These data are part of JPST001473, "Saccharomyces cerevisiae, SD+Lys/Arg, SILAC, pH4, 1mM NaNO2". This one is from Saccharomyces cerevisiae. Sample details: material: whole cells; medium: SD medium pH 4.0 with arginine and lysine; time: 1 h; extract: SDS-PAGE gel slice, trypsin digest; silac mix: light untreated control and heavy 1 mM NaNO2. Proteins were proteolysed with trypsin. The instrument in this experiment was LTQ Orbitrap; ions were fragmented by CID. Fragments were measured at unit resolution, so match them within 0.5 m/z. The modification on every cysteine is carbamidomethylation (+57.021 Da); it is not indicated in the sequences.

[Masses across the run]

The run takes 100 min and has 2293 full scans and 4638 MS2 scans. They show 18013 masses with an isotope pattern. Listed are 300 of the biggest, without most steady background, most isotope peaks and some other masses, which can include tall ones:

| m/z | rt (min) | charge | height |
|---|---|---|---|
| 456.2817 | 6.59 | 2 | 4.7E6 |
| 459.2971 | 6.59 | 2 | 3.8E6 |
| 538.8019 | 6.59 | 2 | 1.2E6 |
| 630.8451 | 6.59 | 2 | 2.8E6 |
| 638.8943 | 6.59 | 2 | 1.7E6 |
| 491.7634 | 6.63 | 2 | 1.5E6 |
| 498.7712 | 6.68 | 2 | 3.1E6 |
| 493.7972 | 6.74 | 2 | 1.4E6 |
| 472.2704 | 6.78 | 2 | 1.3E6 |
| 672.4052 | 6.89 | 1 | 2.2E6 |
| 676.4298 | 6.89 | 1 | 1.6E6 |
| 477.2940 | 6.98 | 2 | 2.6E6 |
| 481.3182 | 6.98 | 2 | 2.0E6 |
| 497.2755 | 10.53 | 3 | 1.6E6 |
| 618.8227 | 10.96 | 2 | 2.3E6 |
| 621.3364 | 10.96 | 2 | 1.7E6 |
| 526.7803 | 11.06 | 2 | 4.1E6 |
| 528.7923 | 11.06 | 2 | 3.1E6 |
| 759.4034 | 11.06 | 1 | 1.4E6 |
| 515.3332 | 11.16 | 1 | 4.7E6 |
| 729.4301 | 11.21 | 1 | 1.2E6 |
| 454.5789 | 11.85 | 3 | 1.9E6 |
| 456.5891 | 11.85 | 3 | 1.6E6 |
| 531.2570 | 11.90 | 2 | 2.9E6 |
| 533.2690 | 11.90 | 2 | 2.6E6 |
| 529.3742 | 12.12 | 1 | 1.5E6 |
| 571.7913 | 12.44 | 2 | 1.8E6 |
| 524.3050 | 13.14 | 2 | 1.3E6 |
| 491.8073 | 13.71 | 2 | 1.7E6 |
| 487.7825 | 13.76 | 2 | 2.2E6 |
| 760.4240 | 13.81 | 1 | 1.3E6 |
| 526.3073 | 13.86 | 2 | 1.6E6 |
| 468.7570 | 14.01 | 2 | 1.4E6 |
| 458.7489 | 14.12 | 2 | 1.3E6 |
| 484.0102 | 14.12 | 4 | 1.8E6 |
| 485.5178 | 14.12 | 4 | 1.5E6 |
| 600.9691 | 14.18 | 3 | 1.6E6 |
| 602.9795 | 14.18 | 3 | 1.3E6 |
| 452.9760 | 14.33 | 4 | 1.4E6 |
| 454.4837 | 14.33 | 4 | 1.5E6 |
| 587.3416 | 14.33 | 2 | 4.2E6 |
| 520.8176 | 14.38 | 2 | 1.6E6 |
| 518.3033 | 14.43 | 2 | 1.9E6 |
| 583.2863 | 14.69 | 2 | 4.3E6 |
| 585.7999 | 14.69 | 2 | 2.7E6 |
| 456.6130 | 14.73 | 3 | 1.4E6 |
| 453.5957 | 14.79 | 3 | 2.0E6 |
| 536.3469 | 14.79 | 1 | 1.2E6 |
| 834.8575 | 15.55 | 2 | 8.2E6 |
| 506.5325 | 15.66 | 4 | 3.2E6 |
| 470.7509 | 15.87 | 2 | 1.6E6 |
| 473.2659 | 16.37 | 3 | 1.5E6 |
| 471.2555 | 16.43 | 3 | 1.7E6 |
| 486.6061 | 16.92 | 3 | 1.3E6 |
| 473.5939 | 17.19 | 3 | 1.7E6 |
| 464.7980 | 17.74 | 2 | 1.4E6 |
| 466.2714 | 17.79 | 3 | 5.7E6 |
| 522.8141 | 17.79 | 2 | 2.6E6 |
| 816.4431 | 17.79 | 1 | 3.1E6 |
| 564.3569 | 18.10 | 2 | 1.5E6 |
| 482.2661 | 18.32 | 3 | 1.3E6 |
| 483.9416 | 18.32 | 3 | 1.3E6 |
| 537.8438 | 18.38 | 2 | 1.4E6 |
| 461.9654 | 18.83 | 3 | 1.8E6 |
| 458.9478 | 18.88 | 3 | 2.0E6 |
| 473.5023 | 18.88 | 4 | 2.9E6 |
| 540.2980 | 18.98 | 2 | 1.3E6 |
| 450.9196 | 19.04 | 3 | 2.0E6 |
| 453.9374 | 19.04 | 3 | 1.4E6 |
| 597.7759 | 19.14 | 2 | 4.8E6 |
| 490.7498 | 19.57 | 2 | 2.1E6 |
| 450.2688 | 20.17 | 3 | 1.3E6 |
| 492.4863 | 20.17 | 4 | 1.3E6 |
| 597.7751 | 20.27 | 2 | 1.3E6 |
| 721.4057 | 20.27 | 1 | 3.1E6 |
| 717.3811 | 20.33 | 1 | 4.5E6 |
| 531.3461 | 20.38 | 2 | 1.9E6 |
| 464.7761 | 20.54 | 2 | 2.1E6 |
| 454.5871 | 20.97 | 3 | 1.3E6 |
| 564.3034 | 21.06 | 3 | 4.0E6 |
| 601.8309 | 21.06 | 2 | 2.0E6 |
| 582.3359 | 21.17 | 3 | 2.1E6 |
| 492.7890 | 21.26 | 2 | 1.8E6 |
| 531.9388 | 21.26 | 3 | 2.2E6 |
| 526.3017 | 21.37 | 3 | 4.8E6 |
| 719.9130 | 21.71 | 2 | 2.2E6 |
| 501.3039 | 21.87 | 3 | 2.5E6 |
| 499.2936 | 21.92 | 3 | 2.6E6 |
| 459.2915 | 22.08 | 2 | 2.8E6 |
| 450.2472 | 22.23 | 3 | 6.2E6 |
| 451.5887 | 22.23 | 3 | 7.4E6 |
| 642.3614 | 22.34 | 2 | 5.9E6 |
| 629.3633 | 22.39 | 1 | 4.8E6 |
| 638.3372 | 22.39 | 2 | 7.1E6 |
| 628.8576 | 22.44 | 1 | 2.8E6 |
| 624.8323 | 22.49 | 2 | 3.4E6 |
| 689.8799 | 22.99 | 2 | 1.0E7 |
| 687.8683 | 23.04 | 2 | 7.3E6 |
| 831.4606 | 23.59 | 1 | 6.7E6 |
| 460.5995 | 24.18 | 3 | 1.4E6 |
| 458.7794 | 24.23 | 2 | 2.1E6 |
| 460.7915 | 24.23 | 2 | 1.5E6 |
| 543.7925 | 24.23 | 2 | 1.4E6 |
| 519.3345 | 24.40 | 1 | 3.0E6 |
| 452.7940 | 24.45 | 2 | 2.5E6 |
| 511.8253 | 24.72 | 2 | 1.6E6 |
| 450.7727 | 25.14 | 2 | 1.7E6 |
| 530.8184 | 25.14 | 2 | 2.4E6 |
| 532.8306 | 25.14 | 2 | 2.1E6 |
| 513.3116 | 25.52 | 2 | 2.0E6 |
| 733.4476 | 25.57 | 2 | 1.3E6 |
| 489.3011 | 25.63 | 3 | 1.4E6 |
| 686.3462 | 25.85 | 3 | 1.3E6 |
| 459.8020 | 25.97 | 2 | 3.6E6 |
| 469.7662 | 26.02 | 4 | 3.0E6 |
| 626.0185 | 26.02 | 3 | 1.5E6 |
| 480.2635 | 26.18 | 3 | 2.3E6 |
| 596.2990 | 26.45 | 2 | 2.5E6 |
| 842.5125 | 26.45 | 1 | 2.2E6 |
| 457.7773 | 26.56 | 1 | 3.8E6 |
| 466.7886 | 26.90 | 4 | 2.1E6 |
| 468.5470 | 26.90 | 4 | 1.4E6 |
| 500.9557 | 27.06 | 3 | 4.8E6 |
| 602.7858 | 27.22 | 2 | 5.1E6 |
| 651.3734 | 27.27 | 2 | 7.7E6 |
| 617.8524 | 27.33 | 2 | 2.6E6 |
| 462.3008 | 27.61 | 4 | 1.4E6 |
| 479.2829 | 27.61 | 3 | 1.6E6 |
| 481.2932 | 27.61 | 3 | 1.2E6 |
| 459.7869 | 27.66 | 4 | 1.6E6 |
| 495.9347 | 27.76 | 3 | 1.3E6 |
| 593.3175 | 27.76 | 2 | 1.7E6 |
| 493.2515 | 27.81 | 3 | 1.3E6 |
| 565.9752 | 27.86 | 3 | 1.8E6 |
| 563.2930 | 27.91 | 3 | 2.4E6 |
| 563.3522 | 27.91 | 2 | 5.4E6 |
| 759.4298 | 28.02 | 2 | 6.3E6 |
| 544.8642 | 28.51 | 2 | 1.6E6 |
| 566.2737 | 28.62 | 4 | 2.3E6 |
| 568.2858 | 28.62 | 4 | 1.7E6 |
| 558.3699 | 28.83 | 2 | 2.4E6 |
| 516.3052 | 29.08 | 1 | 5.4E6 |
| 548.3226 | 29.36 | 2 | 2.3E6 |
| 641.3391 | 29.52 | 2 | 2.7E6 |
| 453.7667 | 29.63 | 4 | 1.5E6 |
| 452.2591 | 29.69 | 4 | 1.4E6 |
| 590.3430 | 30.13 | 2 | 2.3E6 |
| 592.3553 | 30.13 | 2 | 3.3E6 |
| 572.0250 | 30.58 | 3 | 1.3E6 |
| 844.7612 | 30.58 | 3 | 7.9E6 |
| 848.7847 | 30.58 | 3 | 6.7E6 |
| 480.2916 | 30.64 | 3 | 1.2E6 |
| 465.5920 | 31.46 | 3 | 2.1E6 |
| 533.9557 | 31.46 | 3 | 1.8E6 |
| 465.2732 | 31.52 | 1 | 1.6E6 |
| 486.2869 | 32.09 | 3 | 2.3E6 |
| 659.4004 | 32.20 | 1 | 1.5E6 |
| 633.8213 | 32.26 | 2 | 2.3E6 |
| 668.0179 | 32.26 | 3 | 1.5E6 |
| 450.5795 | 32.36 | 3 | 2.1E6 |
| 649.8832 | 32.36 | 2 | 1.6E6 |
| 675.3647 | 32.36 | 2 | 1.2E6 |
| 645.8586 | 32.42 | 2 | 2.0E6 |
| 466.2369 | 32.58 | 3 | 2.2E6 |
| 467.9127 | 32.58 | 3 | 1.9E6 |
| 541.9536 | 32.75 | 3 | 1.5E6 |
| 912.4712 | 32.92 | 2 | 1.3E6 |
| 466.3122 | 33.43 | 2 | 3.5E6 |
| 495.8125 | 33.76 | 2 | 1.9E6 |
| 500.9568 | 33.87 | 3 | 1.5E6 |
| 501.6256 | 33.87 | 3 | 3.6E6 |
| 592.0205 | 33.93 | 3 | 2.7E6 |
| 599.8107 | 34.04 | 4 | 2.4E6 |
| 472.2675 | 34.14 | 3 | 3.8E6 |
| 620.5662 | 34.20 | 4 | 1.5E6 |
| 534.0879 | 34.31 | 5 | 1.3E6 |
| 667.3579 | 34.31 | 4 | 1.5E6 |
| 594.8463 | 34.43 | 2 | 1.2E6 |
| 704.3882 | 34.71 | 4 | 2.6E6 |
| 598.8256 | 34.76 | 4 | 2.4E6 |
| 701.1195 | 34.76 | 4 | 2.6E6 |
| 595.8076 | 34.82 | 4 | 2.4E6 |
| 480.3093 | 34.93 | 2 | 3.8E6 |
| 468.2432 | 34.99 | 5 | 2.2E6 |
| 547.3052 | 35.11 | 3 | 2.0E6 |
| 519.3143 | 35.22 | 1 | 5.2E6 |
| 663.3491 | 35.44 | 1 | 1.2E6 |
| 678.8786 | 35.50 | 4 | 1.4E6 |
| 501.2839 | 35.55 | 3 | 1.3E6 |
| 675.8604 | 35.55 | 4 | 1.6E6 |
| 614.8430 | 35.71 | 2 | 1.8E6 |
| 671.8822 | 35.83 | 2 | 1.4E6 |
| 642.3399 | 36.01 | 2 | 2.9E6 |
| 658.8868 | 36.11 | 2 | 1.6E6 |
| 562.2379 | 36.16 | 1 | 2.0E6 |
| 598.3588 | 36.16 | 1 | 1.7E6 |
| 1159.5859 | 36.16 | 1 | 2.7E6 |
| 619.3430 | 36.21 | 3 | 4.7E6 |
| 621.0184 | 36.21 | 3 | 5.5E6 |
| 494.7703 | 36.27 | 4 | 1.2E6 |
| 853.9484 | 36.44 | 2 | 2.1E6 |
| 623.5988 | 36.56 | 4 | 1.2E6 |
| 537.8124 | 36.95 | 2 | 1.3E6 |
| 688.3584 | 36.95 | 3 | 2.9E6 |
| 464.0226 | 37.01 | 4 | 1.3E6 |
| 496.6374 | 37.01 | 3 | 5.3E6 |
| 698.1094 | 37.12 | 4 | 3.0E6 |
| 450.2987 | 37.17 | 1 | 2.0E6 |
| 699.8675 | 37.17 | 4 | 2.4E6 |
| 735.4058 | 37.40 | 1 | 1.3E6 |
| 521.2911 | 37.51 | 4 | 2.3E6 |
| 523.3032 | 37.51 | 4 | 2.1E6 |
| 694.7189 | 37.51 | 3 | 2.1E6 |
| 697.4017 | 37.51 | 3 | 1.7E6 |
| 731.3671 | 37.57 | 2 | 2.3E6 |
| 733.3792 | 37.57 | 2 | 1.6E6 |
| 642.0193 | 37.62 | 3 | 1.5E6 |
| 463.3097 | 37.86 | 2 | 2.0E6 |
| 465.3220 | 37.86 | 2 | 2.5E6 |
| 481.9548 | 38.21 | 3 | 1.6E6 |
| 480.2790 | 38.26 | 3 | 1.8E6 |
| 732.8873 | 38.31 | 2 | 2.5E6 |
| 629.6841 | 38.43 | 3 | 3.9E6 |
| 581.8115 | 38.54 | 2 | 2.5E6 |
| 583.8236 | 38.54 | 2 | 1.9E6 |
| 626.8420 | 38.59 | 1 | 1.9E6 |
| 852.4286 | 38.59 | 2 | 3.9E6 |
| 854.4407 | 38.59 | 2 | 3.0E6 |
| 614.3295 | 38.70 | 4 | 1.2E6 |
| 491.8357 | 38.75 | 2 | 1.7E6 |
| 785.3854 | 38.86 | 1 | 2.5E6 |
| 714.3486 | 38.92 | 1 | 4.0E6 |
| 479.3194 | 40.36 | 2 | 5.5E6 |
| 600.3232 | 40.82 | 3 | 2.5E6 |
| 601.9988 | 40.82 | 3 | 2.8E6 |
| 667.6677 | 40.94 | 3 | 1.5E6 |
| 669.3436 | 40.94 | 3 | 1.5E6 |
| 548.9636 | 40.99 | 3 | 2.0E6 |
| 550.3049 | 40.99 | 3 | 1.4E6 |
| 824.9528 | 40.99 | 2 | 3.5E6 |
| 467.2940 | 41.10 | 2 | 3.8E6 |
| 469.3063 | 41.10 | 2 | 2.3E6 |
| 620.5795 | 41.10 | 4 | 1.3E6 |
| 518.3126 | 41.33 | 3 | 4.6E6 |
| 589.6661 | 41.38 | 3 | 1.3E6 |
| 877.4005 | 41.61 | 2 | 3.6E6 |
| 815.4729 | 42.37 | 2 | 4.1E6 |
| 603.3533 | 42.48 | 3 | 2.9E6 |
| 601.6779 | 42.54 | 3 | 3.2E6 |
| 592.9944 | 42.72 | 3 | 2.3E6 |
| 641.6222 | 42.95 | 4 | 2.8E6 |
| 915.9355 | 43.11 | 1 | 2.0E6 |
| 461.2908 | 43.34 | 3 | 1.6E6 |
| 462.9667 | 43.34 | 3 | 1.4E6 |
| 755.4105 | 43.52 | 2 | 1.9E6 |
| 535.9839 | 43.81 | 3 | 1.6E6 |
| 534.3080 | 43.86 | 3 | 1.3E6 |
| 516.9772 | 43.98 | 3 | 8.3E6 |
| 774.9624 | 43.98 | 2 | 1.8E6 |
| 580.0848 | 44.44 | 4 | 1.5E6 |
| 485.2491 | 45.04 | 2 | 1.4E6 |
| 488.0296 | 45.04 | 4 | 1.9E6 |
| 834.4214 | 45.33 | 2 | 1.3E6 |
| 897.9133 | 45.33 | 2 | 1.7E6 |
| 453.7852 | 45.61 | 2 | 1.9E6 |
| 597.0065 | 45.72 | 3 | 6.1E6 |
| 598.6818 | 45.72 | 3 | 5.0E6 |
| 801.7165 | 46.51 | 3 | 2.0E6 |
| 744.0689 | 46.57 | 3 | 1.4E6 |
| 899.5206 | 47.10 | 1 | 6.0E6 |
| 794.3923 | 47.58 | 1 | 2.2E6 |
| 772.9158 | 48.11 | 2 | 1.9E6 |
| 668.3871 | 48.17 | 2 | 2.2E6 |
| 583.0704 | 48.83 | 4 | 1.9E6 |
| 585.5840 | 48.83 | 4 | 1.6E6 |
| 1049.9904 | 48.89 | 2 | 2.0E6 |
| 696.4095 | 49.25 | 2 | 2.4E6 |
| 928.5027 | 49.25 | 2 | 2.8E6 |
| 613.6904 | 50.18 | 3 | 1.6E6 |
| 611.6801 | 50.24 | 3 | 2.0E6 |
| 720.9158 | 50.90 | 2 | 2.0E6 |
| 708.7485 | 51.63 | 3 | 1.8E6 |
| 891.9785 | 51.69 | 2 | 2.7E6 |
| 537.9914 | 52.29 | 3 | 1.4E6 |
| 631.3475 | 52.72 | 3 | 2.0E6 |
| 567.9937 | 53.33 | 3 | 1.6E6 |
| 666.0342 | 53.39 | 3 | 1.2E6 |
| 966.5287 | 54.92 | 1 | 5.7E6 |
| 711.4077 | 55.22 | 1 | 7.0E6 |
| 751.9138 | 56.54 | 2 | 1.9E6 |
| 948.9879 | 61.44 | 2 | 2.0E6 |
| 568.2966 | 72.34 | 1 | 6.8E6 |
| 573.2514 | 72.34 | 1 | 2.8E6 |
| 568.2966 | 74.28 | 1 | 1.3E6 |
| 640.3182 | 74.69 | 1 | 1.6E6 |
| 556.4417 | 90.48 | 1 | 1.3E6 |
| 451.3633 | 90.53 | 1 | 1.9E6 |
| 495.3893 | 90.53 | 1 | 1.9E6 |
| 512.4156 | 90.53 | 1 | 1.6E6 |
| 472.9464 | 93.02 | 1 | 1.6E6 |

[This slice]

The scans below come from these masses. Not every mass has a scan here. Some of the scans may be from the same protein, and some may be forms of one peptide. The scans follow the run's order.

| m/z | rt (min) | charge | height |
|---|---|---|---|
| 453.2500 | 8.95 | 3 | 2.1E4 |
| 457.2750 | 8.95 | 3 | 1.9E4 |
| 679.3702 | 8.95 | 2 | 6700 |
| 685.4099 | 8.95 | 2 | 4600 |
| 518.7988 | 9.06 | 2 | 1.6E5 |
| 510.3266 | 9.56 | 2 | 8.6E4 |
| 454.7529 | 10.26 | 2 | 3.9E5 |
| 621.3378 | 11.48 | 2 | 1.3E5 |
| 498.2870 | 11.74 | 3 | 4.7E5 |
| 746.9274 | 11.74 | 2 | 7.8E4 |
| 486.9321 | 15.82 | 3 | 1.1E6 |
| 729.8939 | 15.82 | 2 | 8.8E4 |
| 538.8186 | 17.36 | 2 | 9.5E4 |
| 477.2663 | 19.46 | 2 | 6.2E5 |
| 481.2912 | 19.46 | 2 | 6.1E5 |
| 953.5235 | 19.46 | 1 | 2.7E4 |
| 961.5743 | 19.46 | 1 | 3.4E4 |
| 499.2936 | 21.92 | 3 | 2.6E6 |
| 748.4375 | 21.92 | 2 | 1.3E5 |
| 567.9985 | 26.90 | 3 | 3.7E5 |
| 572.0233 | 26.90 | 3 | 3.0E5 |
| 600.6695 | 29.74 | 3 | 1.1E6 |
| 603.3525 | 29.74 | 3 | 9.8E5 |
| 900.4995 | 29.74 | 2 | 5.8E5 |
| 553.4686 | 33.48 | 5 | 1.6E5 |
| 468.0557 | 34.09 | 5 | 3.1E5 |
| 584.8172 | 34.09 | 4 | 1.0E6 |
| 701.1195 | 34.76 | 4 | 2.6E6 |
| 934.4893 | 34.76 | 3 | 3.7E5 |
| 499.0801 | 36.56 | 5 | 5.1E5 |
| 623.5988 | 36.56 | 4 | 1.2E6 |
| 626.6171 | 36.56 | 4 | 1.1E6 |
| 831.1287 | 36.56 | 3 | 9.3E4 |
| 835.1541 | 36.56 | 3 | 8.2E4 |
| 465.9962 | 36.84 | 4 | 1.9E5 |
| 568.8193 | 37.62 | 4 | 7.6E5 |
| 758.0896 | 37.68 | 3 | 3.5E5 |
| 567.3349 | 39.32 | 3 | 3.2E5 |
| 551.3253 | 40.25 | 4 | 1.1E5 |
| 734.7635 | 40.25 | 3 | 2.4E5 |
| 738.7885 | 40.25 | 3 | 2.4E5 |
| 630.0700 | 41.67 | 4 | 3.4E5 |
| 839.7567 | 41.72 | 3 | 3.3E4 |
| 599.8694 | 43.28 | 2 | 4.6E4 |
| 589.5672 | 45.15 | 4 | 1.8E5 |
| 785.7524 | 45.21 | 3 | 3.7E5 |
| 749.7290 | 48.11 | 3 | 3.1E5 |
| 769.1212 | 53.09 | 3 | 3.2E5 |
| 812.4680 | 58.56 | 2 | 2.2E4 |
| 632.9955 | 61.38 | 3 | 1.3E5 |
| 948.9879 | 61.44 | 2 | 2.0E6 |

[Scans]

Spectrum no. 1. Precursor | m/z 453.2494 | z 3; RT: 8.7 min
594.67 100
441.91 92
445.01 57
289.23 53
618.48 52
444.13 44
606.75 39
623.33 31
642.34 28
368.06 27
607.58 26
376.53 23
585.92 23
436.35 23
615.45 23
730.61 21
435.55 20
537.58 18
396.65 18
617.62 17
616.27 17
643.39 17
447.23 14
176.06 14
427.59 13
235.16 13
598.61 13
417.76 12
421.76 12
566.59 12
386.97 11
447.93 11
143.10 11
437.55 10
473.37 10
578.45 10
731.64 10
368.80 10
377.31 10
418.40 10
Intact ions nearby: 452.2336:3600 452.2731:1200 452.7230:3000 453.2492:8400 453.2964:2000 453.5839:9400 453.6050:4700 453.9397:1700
Peptide matches:
* GINKGHKFNNTK (prob. 0.98)
Peak annotations: y5 at 623.33, y6++ at 376.53, y7++ at 445.01, y8++ at 473.37, y9++ at 537.58, y10++ at 594.67, b8++ at 441.91, b11++ at 606.75, a2 or b3++ at 143.10

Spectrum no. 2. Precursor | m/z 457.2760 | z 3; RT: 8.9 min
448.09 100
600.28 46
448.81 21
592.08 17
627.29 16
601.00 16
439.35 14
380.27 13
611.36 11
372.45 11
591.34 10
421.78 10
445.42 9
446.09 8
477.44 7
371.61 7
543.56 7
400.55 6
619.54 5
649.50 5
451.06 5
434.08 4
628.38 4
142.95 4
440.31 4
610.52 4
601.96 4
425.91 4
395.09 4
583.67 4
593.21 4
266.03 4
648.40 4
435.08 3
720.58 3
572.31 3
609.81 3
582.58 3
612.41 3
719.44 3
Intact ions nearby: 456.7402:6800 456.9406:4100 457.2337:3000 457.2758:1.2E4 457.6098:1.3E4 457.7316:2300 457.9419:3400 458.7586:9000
Peptide matches:
* GINK[+4.0251]GHK[+4.0251]FNNTK[+4.0251] (prob. 0.99)
Peak annotations: y5 at 627.29, y6++ at 380.27, y7++ at 448.81, y8++ at 477.44, y9++ at 543.56, y10++ at 600.28, b6 at 611.36, b7++ at 372.45, b8++ at 446.09, y10-H2O++ at 591.34, b6 13C at 612.41, y5 13C at 628.38

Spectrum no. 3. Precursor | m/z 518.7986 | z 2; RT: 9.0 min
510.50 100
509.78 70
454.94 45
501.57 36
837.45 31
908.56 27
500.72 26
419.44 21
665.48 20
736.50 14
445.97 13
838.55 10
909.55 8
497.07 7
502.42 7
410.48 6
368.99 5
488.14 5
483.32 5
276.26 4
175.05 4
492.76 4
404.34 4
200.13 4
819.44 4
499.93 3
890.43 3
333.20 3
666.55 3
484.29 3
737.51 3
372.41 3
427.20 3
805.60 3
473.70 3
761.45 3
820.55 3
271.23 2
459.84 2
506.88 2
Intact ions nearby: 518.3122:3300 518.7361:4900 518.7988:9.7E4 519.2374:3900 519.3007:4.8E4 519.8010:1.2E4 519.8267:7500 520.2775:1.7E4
Peptide matches:
* KATAFNKTR (prob. 0.90)
Peak annotations: y1 at 175.05, y2 at 276.26, y3 at 404.34, y5 at 665.48, y5++ at 333.20, y6 at 736.50, y7 at 837.45, y7++ at 419.44, y8 at 908.56, y8++ at 454.94, b2 at 200.13, b7 at 761.45, y7-H2O at 819.44, y8-H2O++ at 445.97, prec-H2O++ at 509.78, y5 13C at 666.55, y6 13C at 737.51, y7 13C at 838.55, y8 13C at 909.55

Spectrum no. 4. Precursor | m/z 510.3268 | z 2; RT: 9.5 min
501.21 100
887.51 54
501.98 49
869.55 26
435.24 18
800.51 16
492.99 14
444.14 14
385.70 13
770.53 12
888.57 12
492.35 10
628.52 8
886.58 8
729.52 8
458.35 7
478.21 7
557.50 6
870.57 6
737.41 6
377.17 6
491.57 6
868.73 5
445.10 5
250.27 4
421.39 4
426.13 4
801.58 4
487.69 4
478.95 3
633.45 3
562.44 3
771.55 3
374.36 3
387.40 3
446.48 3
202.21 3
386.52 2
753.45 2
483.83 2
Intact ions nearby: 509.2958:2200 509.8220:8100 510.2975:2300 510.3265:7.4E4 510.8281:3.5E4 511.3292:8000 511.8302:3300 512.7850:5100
Peptide matches:
* K[+4.0251]SATAVAHVK[+4.0251] (prob. 0.99)
Peak annotations: y2 at 250.27, y3 at 387.40, y4 at 458.35, y5 at 557.50, y6 at 628.52, y7 at 729.52, y8 at 800.51, y9 at 887.51, y9++ at 444.14, b6 at 562.44, b7 at 633.45, b8 at 770.53, b8++ at 385.70, b9 at 869.55, b2-H2O at 202.21, b4-H2O at 374.36, b8-NH3 at 753.45, prec-H2O++ at 501.21, b8 13C at 771.55, y8 13C at 801.58, y9 13C at 888.57

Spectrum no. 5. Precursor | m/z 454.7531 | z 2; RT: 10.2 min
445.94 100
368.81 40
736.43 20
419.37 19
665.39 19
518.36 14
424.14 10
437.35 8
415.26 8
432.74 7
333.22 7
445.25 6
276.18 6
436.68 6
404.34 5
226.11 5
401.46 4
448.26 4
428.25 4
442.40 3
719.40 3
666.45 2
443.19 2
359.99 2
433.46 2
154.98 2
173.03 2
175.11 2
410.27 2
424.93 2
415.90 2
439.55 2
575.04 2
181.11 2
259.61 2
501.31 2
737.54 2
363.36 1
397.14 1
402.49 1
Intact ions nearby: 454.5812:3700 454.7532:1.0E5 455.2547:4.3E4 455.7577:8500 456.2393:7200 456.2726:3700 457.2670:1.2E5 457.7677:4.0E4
Compared with scan 3, the neutral mass is about 128.09 Da lighter. Recurring here: scan 3's y1, y2, y3, y5, y5++, y6 and y7++.
Peptide matches:
* ATAFNKTR (prob. 0.99)
Peak annotations: y1 at 175.11, y2 at 276.18, y3 at 404.34, y4 at 518.36, y5 at 665.39, y5++ at 333.22, y6 at 736.43, y6++ at 368.81, y7++ at 419.37, y6-NH3 at 719.40, b2-H2O at 154.98, b3-H2O at 226.11, prec-H2O++ at 445.94, y5 13C at 666.45, y6 13C at 737.54

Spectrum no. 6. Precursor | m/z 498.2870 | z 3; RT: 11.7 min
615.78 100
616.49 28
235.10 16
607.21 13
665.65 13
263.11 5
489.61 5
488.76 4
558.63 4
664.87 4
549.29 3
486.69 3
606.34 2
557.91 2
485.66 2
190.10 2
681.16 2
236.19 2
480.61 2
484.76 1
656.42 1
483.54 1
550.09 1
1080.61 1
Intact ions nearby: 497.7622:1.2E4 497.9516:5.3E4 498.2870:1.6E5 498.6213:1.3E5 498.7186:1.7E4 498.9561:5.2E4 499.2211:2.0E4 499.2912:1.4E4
Peptide matches:
* YVDEQSK[+4.0251]NELK[+4.0251]K[+4.0251] (prob. 0.90)
Peak annotations: y9++ at 558.63, y10++ at 615.78, y11++ at 665.65, b2 at 263.11, a2 at 235.10

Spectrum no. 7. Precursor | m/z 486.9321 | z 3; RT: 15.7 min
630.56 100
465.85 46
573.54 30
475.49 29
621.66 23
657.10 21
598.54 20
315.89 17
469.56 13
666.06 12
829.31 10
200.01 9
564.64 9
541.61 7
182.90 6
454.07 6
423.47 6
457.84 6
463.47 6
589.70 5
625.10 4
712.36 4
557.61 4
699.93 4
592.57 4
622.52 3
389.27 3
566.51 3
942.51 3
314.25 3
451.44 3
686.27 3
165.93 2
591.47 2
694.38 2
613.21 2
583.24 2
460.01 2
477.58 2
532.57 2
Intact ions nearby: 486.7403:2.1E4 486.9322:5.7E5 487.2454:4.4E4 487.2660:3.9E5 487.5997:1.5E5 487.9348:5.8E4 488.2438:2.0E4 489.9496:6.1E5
Peptide matches:
* AQNPM[+15.9949]RDLKIEK (prob. 0.98)
Peak annotations: y3 at 389.27, y5++ at 315.89, y7++ at 451.44, y9++ at 573.54, y11++ at 694.38, b2 at 200.01, b3 at 314.25, b7 at 829.31, b8 at 942.51, b10++ at 592.57, b11++ at 657.10, y9-H2O++ or y9-NH3++ at 564.64, y10-H2O++ or y10-NH3++ at 621.66, y10++ or y5 at 630.56

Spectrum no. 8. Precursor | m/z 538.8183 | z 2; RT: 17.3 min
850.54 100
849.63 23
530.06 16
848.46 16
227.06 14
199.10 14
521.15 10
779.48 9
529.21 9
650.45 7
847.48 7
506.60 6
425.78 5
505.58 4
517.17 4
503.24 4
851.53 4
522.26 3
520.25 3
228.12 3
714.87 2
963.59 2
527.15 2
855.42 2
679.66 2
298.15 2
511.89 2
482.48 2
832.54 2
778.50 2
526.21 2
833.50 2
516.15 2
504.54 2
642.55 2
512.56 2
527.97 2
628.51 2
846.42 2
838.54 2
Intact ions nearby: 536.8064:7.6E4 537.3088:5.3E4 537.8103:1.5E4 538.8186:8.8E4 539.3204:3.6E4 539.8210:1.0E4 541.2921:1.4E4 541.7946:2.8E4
Peptide matches:
* IIAENTNVAK[+4.0251] (prob. 0.99)
Peak annotations: y6 at 650.45, y7 at 779.48, y8 at 850.54, y8++ at 425.78, y9 at 963.59, y9++ at 482.48, b2 at 227.06, b3 at 298.15, b8 at 855.42, y8-H2O at 832.54, a2 at 199.10, prec-H2O++ at 530.06, y8 13C at 851.53

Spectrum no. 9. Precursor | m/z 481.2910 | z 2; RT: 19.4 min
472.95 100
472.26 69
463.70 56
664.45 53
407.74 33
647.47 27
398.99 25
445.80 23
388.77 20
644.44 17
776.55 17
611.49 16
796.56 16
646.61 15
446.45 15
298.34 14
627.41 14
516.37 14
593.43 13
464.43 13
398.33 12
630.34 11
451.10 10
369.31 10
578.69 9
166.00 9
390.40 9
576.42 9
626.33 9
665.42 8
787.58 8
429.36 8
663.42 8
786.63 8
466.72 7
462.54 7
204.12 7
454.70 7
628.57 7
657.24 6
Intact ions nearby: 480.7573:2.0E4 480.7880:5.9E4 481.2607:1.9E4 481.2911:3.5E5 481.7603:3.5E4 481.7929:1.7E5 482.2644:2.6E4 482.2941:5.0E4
Peptide matches:
* ANK[+4.0251]QFAK[+4.0251]F (prob. 0.99)
Peak annotations: y2 at 298.34, y3 at 369.31, y4 at 516.37, y5 at 644.44, y6 at 776.55, y6++ at 388.77, y7++ at 445.80, b5 at 593.43, b6 at 664.45, b7 at 796.56, b7++ at 398.99, y5-NH3 at 627.41, b4-NH3 at 429.36, b5-NH3 at 576.42, b6-NH3 at 647.47, prec-H2O++ at 472.26, y5-NH3 13C at 628.57, b6 13C at 665.42

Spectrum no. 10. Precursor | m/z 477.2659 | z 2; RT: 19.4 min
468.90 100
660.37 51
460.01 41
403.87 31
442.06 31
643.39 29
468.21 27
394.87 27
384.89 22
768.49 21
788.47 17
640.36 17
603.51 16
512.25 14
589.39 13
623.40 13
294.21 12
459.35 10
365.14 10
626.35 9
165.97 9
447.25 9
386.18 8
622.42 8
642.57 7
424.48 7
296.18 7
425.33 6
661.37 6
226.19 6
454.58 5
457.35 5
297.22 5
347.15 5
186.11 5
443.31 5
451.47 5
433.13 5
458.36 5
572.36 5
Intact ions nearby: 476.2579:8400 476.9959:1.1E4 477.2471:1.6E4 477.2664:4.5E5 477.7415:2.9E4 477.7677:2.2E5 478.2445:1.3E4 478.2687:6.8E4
Relative to scan 9, the neutral mass is about 8.05 Da lighter. Shifted by that mass, divided by the ion's charge: scan 9's b7 to 788.47, b7++ to 394.87, y6 to 768.49, y6++ to 384.89, y7++ to 442.06.
Peptide matches:
* ANKQFAKF (prob. 0.99)
Peak annotations: y1 at 165.97, y2 at 294.21, y3 at 365.14, y4 at 512.25, y5 at 640.36, y6 at 768.49, y6++ at 384.89, y7++ at 442.06, b2 at 186.11, b5 at 589.39, b6 at 660.37, b7 at 788.47, b7++ at 394.87, y3-H2O at 347.15, y5-H2O at 622.42, y5-NH3 at 623.40, b3-H2O at 296.18, b5-NH3 at 572.36, b6-NH3 at 643.39, prec-H2O++ at 468.21, b6 13C at 661.37

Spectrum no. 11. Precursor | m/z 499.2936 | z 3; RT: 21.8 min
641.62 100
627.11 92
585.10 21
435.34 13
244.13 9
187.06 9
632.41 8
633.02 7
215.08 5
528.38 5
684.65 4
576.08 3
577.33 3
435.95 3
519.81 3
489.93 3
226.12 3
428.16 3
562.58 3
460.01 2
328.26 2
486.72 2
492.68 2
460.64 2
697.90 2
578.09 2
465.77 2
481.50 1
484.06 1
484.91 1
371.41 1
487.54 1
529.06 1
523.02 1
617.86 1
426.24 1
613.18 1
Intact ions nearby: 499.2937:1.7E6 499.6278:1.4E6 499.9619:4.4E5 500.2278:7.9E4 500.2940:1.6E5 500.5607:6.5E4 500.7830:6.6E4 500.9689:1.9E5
Peptide matches:
* TLLIADSRRPEPK (prob. 0.99)
Peak annotations: y2 at 244.13, y7++ at 435.34, y8++ at 492.68, y9++ at 528.38, y10++ at 585.10, y11++ at 641.62, b2 at 215.08, b3 at 328.26, b10++ at 562.58, b11++ at 627.11, y2-H2O at 226.12, a2 or y3++ at 187.06

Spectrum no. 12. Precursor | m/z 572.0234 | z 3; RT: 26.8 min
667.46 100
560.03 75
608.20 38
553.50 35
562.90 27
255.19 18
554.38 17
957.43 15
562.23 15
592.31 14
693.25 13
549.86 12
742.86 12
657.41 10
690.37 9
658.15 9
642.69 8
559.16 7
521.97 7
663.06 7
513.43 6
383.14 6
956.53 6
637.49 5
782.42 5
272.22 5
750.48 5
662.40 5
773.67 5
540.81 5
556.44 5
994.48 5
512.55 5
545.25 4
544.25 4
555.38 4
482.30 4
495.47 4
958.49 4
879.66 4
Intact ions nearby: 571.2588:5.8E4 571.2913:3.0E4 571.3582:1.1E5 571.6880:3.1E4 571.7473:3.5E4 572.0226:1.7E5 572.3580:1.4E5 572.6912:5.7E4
Peptide matches:
* QTVAVGVIK[+4.0251]SVDK[+4.0251]TEK[+4.0251] (prob. 0.99)
Peak annotations: y4 at 513.43, y11++ at 608.20, y12++ at 658.15, y13++ at 693.25, y14++ at 742.86, b6 at 556.44, b13++ at 667.46, b15++ at 782.42, b4-NH3 at 383.14, b5-NH3 at 482.30, b7-H2O at 637.49, b8-H2O at 750.48, b12-H2O++ at 592.31

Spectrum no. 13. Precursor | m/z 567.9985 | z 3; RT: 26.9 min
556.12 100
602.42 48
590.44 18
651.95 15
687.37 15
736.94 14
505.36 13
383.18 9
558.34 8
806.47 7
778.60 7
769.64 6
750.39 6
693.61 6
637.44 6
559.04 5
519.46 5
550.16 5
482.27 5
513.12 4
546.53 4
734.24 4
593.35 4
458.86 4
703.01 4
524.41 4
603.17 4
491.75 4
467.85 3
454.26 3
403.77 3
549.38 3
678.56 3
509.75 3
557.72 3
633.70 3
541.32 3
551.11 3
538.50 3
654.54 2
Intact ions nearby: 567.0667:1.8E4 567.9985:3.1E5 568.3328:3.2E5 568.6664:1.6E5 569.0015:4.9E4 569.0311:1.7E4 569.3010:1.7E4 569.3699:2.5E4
Compared with scan 12, this peptide measures about 12.07 Da lighter. Shared peaks include that scan's b6. Shifted by that mass, divided by the ion's charge: that scan's y11++ to 602.42, y12++ to 651.95, y13++ to 687.37, y14++ to 736.94.
Peptide matches:
* QTVAVGVIKSVDKTEK (prob. 0.99)
Peak annotations: y4 at 505.36, y7 at 806.47, y11++ at 602.42, y12++ at 651.95, y13++ at 687.37, y14++ at 736.94, b6 at 556.12, b7-H2O at 637.44, b12-H2O++ at 590.44, y10+++ or b4-NH3 at 383.18

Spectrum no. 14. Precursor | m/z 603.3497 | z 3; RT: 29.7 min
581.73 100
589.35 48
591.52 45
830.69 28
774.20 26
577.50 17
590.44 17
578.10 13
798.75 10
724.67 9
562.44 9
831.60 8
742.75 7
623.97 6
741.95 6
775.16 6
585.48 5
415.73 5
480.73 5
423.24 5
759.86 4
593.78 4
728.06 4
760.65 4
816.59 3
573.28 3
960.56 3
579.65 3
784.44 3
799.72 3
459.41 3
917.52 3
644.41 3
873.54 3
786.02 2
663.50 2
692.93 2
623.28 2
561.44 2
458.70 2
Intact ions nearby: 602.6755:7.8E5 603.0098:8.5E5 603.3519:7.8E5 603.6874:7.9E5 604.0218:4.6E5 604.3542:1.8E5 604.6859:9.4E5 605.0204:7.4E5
Peptide matches:
* ASK[+4.0251]VLEQLSGQTPVQSK[+4.0251] (prob. 0.60)
* another sequence or form (prob. 0.40)
Peak annotations: y5 at 562.44, b8 at 873.54, b9 at 960.56, b11++ at 573.28, b12++ at 623.97, b15++ at 786.02

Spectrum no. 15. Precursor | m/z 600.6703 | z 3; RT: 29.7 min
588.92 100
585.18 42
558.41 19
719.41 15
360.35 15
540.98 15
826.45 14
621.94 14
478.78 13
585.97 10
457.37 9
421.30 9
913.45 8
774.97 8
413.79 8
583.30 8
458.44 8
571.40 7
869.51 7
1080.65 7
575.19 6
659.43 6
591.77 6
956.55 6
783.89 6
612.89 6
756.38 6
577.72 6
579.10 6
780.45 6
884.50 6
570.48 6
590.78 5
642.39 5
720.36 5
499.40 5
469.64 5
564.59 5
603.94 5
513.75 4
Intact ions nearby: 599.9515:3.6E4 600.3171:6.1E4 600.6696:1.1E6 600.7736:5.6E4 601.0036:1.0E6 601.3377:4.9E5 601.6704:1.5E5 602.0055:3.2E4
Peptide matches:
* ASKVLEQLSGQTPVQSK (prob. 0.99)
Peak annotations: y5 at 558.41, y6 at 659.43, b5 at 499.40, b7 at 756.38, b8 at 869.51, b9 at 956.55, b9++ at 478.78, b12++ at 621.94, b15++ at 783.89, y8-H2O at 826.45, y9-H2O at 913.45, y9-H2O++ at 457.37, b15-H2O++ at 774.97

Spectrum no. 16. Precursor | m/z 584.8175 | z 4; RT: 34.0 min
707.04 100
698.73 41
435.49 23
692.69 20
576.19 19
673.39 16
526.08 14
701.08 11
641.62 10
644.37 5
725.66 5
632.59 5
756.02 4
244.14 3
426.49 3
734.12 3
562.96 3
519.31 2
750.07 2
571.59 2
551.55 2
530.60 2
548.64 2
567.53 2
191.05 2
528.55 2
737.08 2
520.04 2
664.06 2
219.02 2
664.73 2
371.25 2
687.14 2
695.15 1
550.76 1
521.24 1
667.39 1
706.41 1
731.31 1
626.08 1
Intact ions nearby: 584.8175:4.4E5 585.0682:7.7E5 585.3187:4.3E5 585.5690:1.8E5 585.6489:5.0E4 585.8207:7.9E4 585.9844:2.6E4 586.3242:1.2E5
Peptide matches:
* AFTSYDRTLLIADSRRPEPK (prob. 0.99)
Peak annotations: y2 at 244.14, y7++ at 435.49, y14+++ at 551.55, y17+++ at 673.39, y18+++ at 707.04, b18+++ at 698.73, a2 at 191.05, y11++ or b11++ at 641.62, b18-H2O+++ or b18-NH3+++ at 692.69, y18-H2O+++ or y18-NH3+++ at 701.08

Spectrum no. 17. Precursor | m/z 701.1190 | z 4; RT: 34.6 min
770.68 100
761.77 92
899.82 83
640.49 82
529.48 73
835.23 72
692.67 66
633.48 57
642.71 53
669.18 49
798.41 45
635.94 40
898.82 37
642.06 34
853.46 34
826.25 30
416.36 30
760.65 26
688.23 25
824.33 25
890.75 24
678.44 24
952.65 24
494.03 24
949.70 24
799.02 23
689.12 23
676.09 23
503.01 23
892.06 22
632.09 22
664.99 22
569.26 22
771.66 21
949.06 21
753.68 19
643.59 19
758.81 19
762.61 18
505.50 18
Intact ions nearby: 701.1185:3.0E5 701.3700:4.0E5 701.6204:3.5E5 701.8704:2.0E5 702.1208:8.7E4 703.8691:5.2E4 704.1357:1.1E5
Peptide matches:
* [+42.0106]-SDFQKEKVEEQEQQQQQIIKIR (prob. 0.75)
* SDFQKEK[+42.0106]VEEQEQQQQQIIKIR (prob. 0.15)
* SDFQK[+42.0106]EKVEEQEQQQQQIIKIR (prob. 0.10)
Peak annotations (best match): y3 at 416.36, y4 at 529.48, y5 at 642.71, y7 at 898.82, y10++ at 642.06, y13++ at 835.23, y14++ at 899.82, y15++ at 949.06, y15+++ at 633.48, y16+++ at 676.09, y20+++ at 853.46, b8++ at 503.01, b10++ at 632.09, b12++ at 760.65, b15++ at 952.65, b18+++ at 758.81, y6-NH3 at 753.68, y14-H2O++ at 890.75, y18+++ or y12-H2O++ at 761.77, y6 or y12++ at 770.68, y5 13C at 643.59

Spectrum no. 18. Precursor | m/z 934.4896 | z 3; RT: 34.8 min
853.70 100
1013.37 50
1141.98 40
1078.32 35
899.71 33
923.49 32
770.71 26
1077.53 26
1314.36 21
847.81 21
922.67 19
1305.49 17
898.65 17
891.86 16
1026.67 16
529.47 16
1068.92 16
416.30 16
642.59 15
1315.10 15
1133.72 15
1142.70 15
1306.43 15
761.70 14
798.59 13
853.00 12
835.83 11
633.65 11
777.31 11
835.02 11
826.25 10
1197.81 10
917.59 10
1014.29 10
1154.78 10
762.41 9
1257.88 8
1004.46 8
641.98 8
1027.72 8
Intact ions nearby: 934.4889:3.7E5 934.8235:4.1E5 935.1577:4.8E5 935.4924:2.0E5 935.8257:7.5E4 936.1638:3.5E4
Peptide matches:
* [+42.0106]-SDFQKEKVEEQEQQQQQIIKIR (prob. 0.75)
* SDFQK[+42.0106]EKVEEQEQQQQQIIKIR (prob. 0.25)
Peak annotations (best match): y3 at 416.30, y4 at 529.47, y5 at 642.59, y7 at 898.65, y8 at 1026.67, y9 at 1154.78, y10++ at 641.98, y13++ at 835.02, y14++ at 899.71, y16++ at 1013.37, y17++ at 1077.53, y18++ at 1141.98, y21+++ at 891.86, b6 at 777.31, b9 at 1133.72, b20++ at 1257.88, b21++ at 1314.36, y13-H2O++ at 826.25, b21-H2O++ at 1305.49, y18+++ or y12-H2O++ at 761.70, y6 or y12++ at 770.71, y8 13C at 1027.72

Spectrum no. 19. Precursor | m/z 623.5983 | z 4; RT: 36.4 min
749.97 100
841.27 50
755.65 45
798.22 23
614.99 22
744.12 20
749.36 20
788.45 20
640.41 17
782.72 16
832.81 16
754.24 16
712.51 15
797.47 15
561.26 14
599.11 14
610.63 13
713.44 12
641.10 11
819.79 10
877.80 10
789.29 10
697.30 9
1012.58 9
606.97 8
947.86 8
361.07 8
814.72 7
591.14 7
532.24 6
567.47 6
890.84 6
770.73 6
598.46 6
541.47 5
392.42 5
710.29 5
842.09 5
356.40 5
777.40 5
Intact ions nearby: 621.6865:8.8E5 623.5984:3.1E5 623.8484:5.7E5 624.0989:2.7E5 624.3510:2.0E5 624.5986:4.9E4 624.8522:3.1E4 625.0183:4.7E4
Peptide matches:
* VKQLENVSSNIVKNAEQHNLVK (prob. 0.99)
Peak annotations: y11++ at 640.41, y12++ at 697.30, y13++ at 754.24, y14++ at 797.47, y14+++ at 532.24, y15++ at 841.27, y15+++ at 561.26, y16++ at 890.84, y17++ at 947.86, y20+++ at 755.65, b3 at 356.40, b6 at 712.51, b11++ at 606.97, b14++ at 777.40, b16++ at 877.80, b21+++ at 782.72, y14-H2O++ at 788.45

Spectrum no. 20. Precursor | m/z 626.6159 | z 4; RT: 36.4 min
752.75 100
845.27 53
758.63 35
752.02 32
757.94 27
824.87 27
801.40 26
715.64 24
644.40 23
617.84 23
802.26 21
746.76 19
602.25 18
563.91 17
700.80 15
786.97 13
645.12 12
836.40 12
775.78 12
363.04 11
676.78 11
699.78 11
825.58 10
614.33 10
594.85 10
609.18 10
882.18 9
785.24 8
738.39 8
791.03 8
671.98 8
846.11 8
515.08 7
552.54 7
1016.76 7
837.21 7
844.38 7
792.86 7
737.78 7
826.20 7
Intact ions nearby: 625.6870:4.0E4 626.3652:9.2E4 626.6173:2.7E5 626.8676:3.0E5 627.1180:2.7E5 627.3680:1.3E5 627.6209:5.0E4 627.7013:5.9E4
Peptide matches:
* VK[+4.0251]QLENVSSNIVK[+4.0251]NAEQHNLVK[+4.0251] (prob. 0.99)
Peak annotations: y3 at 363.04, y5 at 614.33, y10++ at 594.85, y11++ at 644.40, y12++ at 700.80, y13++ at 757.94, y14++ at 801.40, y15++ at 845.27, y15+++ at 563.91, b5 at 602.25, b10++ at 552.54, b11++ at 609.18, b20+++ at 752.02, b21+++ at 785.24

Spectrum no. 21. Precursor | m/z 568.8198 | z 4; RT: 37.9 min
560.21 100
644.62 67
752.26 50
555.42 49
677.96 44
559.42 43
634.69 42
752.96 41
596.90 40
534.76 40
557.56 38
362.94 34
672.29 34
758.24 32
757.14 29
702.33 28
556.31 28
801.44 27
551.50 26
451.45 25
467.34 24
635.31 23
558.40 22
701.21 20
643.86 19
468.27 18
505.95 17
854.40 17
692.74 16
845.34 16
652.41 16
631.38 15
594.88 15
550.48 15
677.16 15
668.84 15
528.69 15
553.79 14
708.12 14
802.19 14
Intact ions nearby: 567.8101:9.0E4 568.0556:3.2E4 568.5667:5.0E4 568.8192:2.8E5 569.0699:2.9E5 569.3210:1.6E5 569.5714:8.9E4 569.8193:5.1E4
Compared with scan 20, the neutral mass is about 231.18 Da lighter. Recurring here: that scan's y10++, y11++, y14++ and y15++.
Peptide matches:
* QLENVSSNIVK[+4.0251]NAEQHNLVK[+4.0251] (prob. 0.99)
Peak annotations: y10++ at 594.88, y11++ at 644.62, y13+++ at 505.95, y14++ at 801.44, y14+++ at 534.76, y15++ at 845.34, y16+++ at 596.90, y17+++ at 634.69, y18+++ at 677.96, b14-H2O++ at 757.14, y12++ or b13++ at 701.21, y13++ or b7 at 758.24, b8-H2O or y7-NH3 at 854.40

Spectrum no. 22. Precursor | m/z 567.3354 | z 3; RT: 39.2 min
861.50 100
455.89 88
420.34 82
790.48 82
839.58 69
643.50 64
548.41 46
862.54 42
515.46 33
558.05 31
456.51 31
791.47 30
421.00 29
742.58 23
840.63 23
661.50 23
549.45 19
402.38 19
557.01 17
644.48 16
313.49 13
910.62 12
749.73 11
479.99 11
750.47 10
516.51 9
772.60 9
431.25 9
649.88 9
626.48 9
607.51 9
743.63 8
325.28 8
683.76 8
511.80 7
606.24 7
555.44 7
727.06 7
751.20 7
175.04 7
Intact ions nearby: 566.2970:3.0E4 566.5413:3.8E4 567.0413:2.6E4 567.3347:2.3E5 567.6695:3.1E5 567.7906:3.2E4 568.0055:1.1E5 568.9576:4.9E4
Peptide matches:
* RYIDLEAPVQIVKR (prob. 0.99)
Peak annotations: y1 at 175.04, y3 at 402.38, y4 at 515.46, y5 at 643.50, y6 at 742.58, y7 at 839.58, y7++ at 420.34, y8 at 910.62, y8++ at 455.89, y13++ at 772.60, b4 at 548.41, b5 at 661.50, b6 at 790.48, b7 at 861.50, b7++ at 431.25, b8++ at 479.99, b11++ at 649.88, y5-NH3 at 626.48, y4 13C at 516.51, b4 13C at 549.45, y5 13C at 644.48, y6 13C at 743.63, b6 13C at 791.47, y7 13C at 840.63, b7 13C at 862.54

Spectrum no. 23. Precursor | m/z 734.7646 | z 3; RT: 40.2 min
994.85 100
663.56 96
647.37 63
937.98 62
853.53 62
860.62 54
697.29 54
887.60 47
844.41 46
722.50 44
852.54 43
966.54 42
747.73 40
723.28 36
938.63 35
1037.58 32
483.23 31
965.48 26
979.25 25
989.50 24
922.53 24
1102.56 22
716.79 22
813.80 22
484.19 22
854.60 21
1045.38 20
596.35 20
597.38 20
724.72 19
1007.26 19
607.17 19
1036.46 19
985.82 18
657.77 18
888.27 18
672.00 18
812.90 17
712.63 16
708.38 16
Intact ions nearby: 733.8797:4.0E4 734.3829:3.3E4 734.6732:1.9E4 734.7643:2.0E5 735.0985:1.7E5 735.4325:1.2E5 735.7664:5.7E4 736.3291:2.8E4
Peptide matches:
* ITLTSTKVKQLENVSSNIVK (prob. 0.99)
Peak annotations: y6 at 647.37, y8 at 860.62, y9 at 989.50, y10 at 1102.56, y16++ at 887.60, y17++ at 937.98, y18++ at 994.85, y19++ at 1045.38, y19+++ at 697.29, b12++ at 672.00, b17++ at 922.53, b18++ at 979.25, b15-H2O++ at 812.90, b8 or y15++ at 844.41

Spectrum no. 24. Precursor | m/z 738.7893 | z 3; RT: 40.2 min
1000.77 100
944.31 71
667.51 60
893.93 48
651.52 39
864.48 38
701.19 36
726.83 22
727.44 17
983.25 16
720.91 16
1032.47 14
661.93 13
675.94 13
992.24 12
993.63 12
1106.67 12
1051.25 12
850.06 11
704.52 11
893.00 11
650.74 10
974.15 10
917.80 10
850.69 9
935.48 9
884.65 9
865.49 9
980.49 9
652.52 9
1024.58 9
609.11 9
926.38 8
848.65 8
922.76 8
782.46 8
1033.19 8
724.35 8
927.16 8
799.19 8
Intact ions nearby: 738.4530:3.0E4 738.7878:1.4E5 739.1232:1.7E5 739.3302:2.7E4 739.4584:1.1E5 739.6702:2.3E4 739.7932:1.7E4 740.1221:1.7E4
Relative to scan 23, the neutral mass is about 12.07 Da heavier. Shifted by that mass, divided by the ion's charge: that scan's y16++ to 893.93, y17++ to 944.31, y18++ to 1000.77, y19++ to 1051.25, y19+++ to 701.19.
Peptide matches:
* ITLTSTK[+4.0251]VK[+4.0251]QLENVSSNIVK[+4.0251] (prob. 0.99)
Peak annotations: y6 at 651.52, y8 at 864.48, y9 at 993.63, y10 at 1106.67, y15++ at 850.06, y16++ at 893.93, y17++ at 944.31, y18++ at 1000.77, y19++ at 1051.25, y19+++ at 701.19, b8 at 848.65, b12++ at 675.94, b14++ at 782.46, b18++ at 983.25, b17-H2O++ at 917.80, b18-H2O++ at 974.15, y6 13C at 652.52, y8 13C at 865.49

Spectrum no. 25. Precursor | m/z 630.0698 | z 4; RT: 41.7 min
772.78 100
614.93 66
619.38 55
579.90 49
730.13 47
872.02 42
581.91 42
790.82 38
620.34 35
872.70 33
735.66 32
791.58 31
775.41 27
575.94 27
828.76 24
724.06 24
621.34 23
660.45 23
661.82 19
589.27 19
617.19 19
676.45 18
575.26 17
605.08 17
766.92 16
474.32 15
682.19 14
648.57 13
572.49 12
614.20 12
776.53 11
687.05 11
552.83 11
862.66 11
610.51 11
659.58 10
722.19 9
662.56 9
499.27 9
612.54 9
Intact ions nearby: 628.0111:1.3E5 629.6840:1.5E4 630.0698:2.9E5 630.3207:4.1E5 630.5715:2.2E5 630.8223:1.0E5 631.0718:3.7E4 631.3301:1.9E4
Peptide matches:
* TTKEDTVSWFKQKYDADVLDK (prob. 0.99)
Peak annotations: y4 at 474.32, y6 at 660.45, y12++ at 735.66, y15+++ at 614.93, y19+++ at 772.78, b5 at 575.26, b11++ at 662.56, b13++ at 790.82, y14+++ or b14+++ at 581.91, y7 or b7 at 775.41, y14++ or b14++ at 872.02

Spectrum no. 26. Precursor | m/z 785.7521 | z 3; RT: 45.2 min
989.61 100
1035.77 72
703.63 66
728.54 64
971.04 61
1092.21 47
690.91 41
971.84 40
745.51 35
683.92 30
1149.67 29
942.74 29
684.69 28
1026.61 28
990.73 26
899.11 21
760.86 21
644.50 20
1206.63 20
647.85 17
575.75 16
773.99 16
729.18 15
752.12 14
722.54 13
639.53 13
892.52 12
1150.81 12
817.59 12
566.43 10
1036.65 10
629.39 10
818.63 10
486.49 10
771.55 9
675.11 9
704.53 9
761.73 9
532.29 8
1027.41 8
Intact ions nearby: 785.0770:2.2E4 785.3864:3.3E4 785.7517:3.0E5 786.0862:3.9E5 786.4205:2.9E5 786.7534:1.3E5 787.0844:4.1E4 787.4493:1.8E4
Peptide matches:
* TAIEGSYIDKKCPFTGLVSIR (prob. 0.99)
Peak annotations: y6 at 644.50, y7 at 745.51, y8 at 892.52, y9 at 989.61, y10 at 1149.67, y10++ at 575.75, y11++ at 639.53, y12++ at 703.63, y13++ at 760.86, y14++ at 817.59, y15++ at 899.11, y16++ at 942.74, y17++ at 971.04, y17+++ at 647.85, y18++ at 1035.77, y18+++ at 690.91, y19++ at 1092.21, b11 at 1206.63, b12++ at 683.92, b12-H2O++ at 675.11, y13-H2O++ or y20+++ at 752.12, y9 13C at 990.73, y10 13C at 1150.81

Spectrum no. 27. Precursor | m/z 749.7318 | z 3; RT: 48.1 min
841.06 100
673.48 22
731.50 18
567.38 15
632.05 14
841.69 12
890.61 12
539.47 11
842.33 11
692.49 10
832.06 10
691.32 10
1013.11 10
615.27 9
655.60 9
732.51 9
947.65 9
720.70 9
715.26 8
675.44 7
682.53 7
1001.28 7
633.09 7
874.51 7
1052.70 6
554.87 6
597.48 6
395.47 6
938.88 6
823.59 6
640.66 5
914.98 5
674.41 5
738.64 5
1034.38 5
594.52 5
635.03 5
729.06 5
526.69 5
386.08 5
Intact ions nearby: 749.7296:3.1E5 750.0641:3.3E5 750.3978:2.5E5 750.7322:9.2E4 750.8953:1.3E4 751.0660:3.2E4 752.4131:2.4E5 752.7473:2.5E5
Against scan 19, the neutral mass is about 244.19 Da lighter. Shared peaks include scan 19's y11++, y15++, y16++ and y17++. Shifted by that mass, divided by the ion's charge: scan 19's b14++ to 655.60 (b12++ here).
Peptide matches:
* [-17.0265]-QLENVSSNIVKNAEQHNLVK (prob. 0.90)
Peak annotations: y9 at 1052.70, y11++ at 640.66, y15++ at 841.06, y16++ at 890.61, y17++ at 947.65, b5 at 567.38, b12++ at 655.60, b13++ at 691.32, y15-H2O++ at 832.06

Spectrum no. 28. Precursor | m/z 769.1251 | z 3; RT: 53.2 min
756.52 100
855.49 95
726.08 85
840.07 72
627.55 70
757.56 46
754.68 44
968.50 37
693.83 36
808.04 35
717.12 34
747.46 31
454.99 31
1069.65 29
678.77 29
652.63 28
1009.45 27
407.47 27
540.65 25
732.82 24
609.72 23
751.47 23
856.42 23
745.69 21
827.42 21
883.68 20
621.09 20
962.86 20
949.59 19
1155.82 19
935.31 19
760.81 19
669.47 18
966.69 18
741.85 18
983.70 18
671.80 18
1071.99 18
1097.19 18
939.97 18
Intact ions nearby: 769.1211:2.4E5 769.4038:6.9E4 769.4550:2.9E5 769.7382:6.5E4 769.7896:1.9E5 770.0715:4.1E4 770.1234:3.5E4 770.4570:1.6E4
Peptide matches:
* AGKGLIKVN[+0.9840]GSPITLVEPEILR (prob. 0.65)
* another sequence or form (prob. 0.35)
Peak annotations: y5 at 627.55, y6 at 756.52, y7 at 855.49, y8 at 968.50, y9 at 1069.65, y16++ at 883.68, y17++ at 939.97, y21+++ at 745.69, b14++ at 669.47, b15++ at 726.08, b17++ at 840.07, b15-H2O++ at 717.12, y6 13C at 757.56, y7 13C at 856.42

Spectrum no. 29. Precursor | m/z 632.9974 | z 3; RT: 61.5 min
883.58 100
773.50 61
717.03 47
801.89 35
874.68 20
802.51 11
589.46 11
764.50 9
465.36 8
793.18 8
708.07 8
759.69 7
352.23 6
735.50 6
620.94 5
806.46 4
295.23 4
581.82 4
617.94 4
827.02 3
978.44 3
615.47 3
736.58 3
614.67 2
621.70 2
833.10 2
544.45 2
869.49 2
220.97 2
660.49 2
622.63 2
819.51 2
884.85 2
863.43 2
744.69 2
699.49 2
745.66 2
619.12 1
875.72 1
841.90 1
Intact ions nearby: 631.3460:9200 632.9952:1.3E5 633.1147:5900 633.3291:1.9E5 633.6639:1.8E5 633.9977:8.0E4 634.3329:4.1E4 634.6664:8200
Peptide matches:
* LTADYDALDIANRIGYI (prob. 0.99)
Peak annotations: y2 at 295.23, y3 at 352.23, y4 at 465.36, y6 at 735.50, b8 at 863.43, b9 at 978.44, b11++ at 581.82, b13++ at 717.03, b14++ at 773.50, b15++ at 801.89, b16++ at 883.58, y15-H2O++ at 833.10, b13-H2O++ at 708.07, b14-H2O++ at 764.50, b16-H2O++ at 874.68, y6 13C at 736.58

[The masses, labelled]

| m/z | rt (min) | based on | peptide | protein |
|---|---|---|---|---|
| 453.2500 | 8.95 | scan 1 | GINKGHKFNNTK | RPL15A (or a close relative) |
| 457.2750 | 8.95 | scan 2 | GINK[+4.0251]GHK[+4.0251]FNNTK[+4.0251] | RPL15A (or a close relative) |
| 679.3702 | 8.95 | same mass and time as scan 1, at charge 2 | GINKGHKFNNTK | RPL15A (or a close relative) |
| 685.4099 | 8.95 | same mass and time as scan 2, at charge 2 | GINK[+4.0251]GHK[+4.0251]FNNTK[+4.0251] | RPL15A (or a close relative) |
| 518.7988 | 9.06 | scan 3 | KATAFNKTR | RPL16B (or a close relative) |
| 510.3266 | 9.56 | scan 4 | K[+4.0251]SATAVAHVK[+4.0251] | RPS16A |
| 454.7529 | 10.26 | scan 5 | ATAFNKTR | RPL16B (or a close relative) |
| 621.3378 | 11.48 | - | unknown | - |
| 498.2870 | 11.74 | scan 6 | YVDEQSK[+4.0251]NELK[+4.0251]K[+4.0251] | RPS16A |
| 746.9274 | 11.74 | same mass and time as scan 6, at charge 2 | YVDEQSK[+4.0251]NELK[+4.0251]K[+4.0251] | RPS16A |
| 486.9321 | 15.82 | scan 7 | AQNPM[+15.9949]RDLKIEK | RPL11A (or a close relative) |
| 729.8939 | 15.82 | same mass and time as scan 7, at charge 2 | AQNPM[+15.9949]RDLKIEK | RPL11A (or a close relative) |
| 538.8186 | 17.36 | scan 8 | IIAENTNVAK[+4.0251] | PAA1 |
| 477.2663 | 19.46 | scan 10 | ANKQFAKF | RPS11A |
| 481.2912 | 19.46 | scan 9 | ANK[+4.0251]QFAK[+4.0251]F | RPS11A |
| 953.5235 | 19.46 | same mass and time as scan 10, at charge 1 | ANKQFAKF | RPS11A |
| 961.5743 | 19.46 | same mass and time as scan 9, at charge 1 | ANK[+4.0251]QFAK[+4.0251]F | RPS11A |
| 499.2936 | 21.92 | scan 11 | TLLIADSRRPEPK | RPS16A |
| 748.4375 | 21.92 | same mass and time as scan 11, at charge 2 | TLLIADSRRPEPK | RPS16A |
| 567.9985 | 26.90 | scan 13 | QTVAVGVIKSVDKTEK | TEF1 |
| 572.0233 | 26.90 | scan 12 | QTVAVGVIK[+4.0251]SVDK[+4.0251]TEK[+4.0251] | TEF1 |
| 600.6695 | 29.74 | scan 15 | ASKVLEQLSGQTPVQSK | RPL11A (or a close relative) |
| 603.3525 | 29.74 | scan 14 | ASK[+4.0251]VLEQLSGQTPVQSK[+4.0251] (uncertain) | RPL11A (or a close relative), if the peptide is right |
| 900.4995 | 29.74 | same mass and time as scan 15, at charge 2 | ASKVLEQLSGQTPVQSK | RPL11A (or a close relative) |
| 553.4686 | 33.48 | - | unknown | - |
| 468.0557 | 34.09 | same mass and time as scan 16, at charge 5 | AFTSYDRTLLIADSRRPEPK | RPS16A |
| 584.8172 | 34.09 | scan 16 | AFTSYDRTLLIADSRRPEPK | RPS16A |
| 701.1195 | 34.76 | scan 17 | [+42.0106]-SDFQKEKVEEQEQQQQQIIKIR (site uncertain) | RPS20 |
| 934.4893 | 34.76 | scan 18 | [+42.0106]-SDFQKEKVEEQEQQQQQIIKIR (site uncertain) | RPS20 |
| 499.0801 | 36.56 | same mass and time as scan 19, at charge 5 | VKQLENVSSNIVKNAEQHNLVK | RPS20 |
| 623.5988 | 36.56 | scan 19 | VKQLENVSSNIVKNAEQHNLVK | RPS20 |
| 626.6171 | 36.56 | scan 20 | VK[+4.0251]QLENVSSNIVK[+4.0251]NAEQHNLVK[+4.0251] | RPS20 |
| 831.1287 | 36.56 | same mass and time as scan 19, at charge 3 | VKQLENVSSNIVKNAEQHNLVK | RPS20 |
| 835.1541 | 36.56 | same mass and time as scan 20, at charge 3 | VK[+4.0251]QLENVSSNIVK[+4.0251]NAEQHNLVK[+4.0251] | RPS20 |
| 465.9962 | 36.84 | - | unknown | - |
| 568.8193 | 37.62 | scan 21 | QLENVSSNIVK[+4.0251]NAEQHNLVK[+4.0251] | RPS20 |
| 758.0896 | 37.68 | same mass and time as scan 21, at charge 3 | QLENVSSNIVK[+4.0251]NAEQHNLVK[+4.0251] | RPS20 |
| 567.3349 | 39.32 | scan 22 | RYIDLEAPVQIVKR | RPS20 |
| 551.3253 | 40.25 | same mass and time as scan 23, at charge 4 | ITLTSTKVKQLENVSSNIVK | RPS20 |
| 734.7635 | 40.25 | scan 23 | ITLTSTKVKQLENVSSNIVK | RPS20 |
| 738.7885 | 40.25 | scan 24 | ITLTSTK[+4.0251]VK[+4.0251]QLENVSSNIVK[+4.0251] | RPS20 |
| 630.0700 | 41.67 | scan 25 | TTKEDTVSWFKQKYDADVLDK | RPL11A (or a close relative) |
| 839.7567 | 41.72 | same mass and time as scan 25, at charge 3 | TTKEDTVSWFKQKYDADVLDK | RPL11A (or a close relative) |
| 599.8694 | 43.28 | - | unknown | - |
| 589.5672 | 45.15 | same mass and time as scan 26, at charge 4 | TAIEGSYIDKKCPFTGLVSIR | RPS11A |
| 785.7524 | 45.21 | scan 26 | TAIEGSYIDKKCPFTGLVSIR | RPS11A |
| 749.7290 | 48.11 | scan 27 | [-17.0265]-QLENVSSNIVKNAEQHNLVK | RPS20 |
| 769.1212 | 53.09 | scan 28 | AGKGLIKVN[+0.9840]GSPITLVEPEILR (uncertain) | RPS16A, if the peptide is right |
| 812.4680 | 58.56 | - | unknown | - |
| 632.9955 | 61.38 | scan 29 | LTADYDALDIANRIGYI | RPL25 |
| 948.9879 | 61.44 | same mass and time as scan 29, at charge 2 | LTADYDALDIANRIGYI | RPL25 |

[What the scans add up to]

- Scans 3 and 5: 2 peptides of Large ribosomal subunit protein uL13B (RPL16B, P26785). These scans cover residues 59-67 of its 198 residues. Each could also come from a close relative.
- Scans 4, 6, 11 and 16: 4 peptides of Small ribosomal subunit protein uS9A (RPS16A, P0CX51). These scans cover residues 14-23 and 96-127 of its 143 residues. Scan 28 may belong here too.
- Scans 7, 15 and 25: 3 peptides of Large ribosomal subunit protein uL5A (RPL11A, P0C0W9). These scans cover residues 5-16, 33-49 and 154-174 of its 174 residues. Each could also come from a close relative. Scan 14 may belong here too.
- Scans 9, 10 and 26: 2 peptides of Small ribosomal subunit protein uS17A (RPS11A, P0CX47). These scans cover residues 47-67 and 149-156 of its 156 residues.
- Scans 17, 18, 19, 20, 21, 22, 23, 24 and 27: 5 peptides of Small ribosomal subunit protein uS10 (RPS20, P38701). These scans cover residues 2-52 and 89-102 of its 121 residues.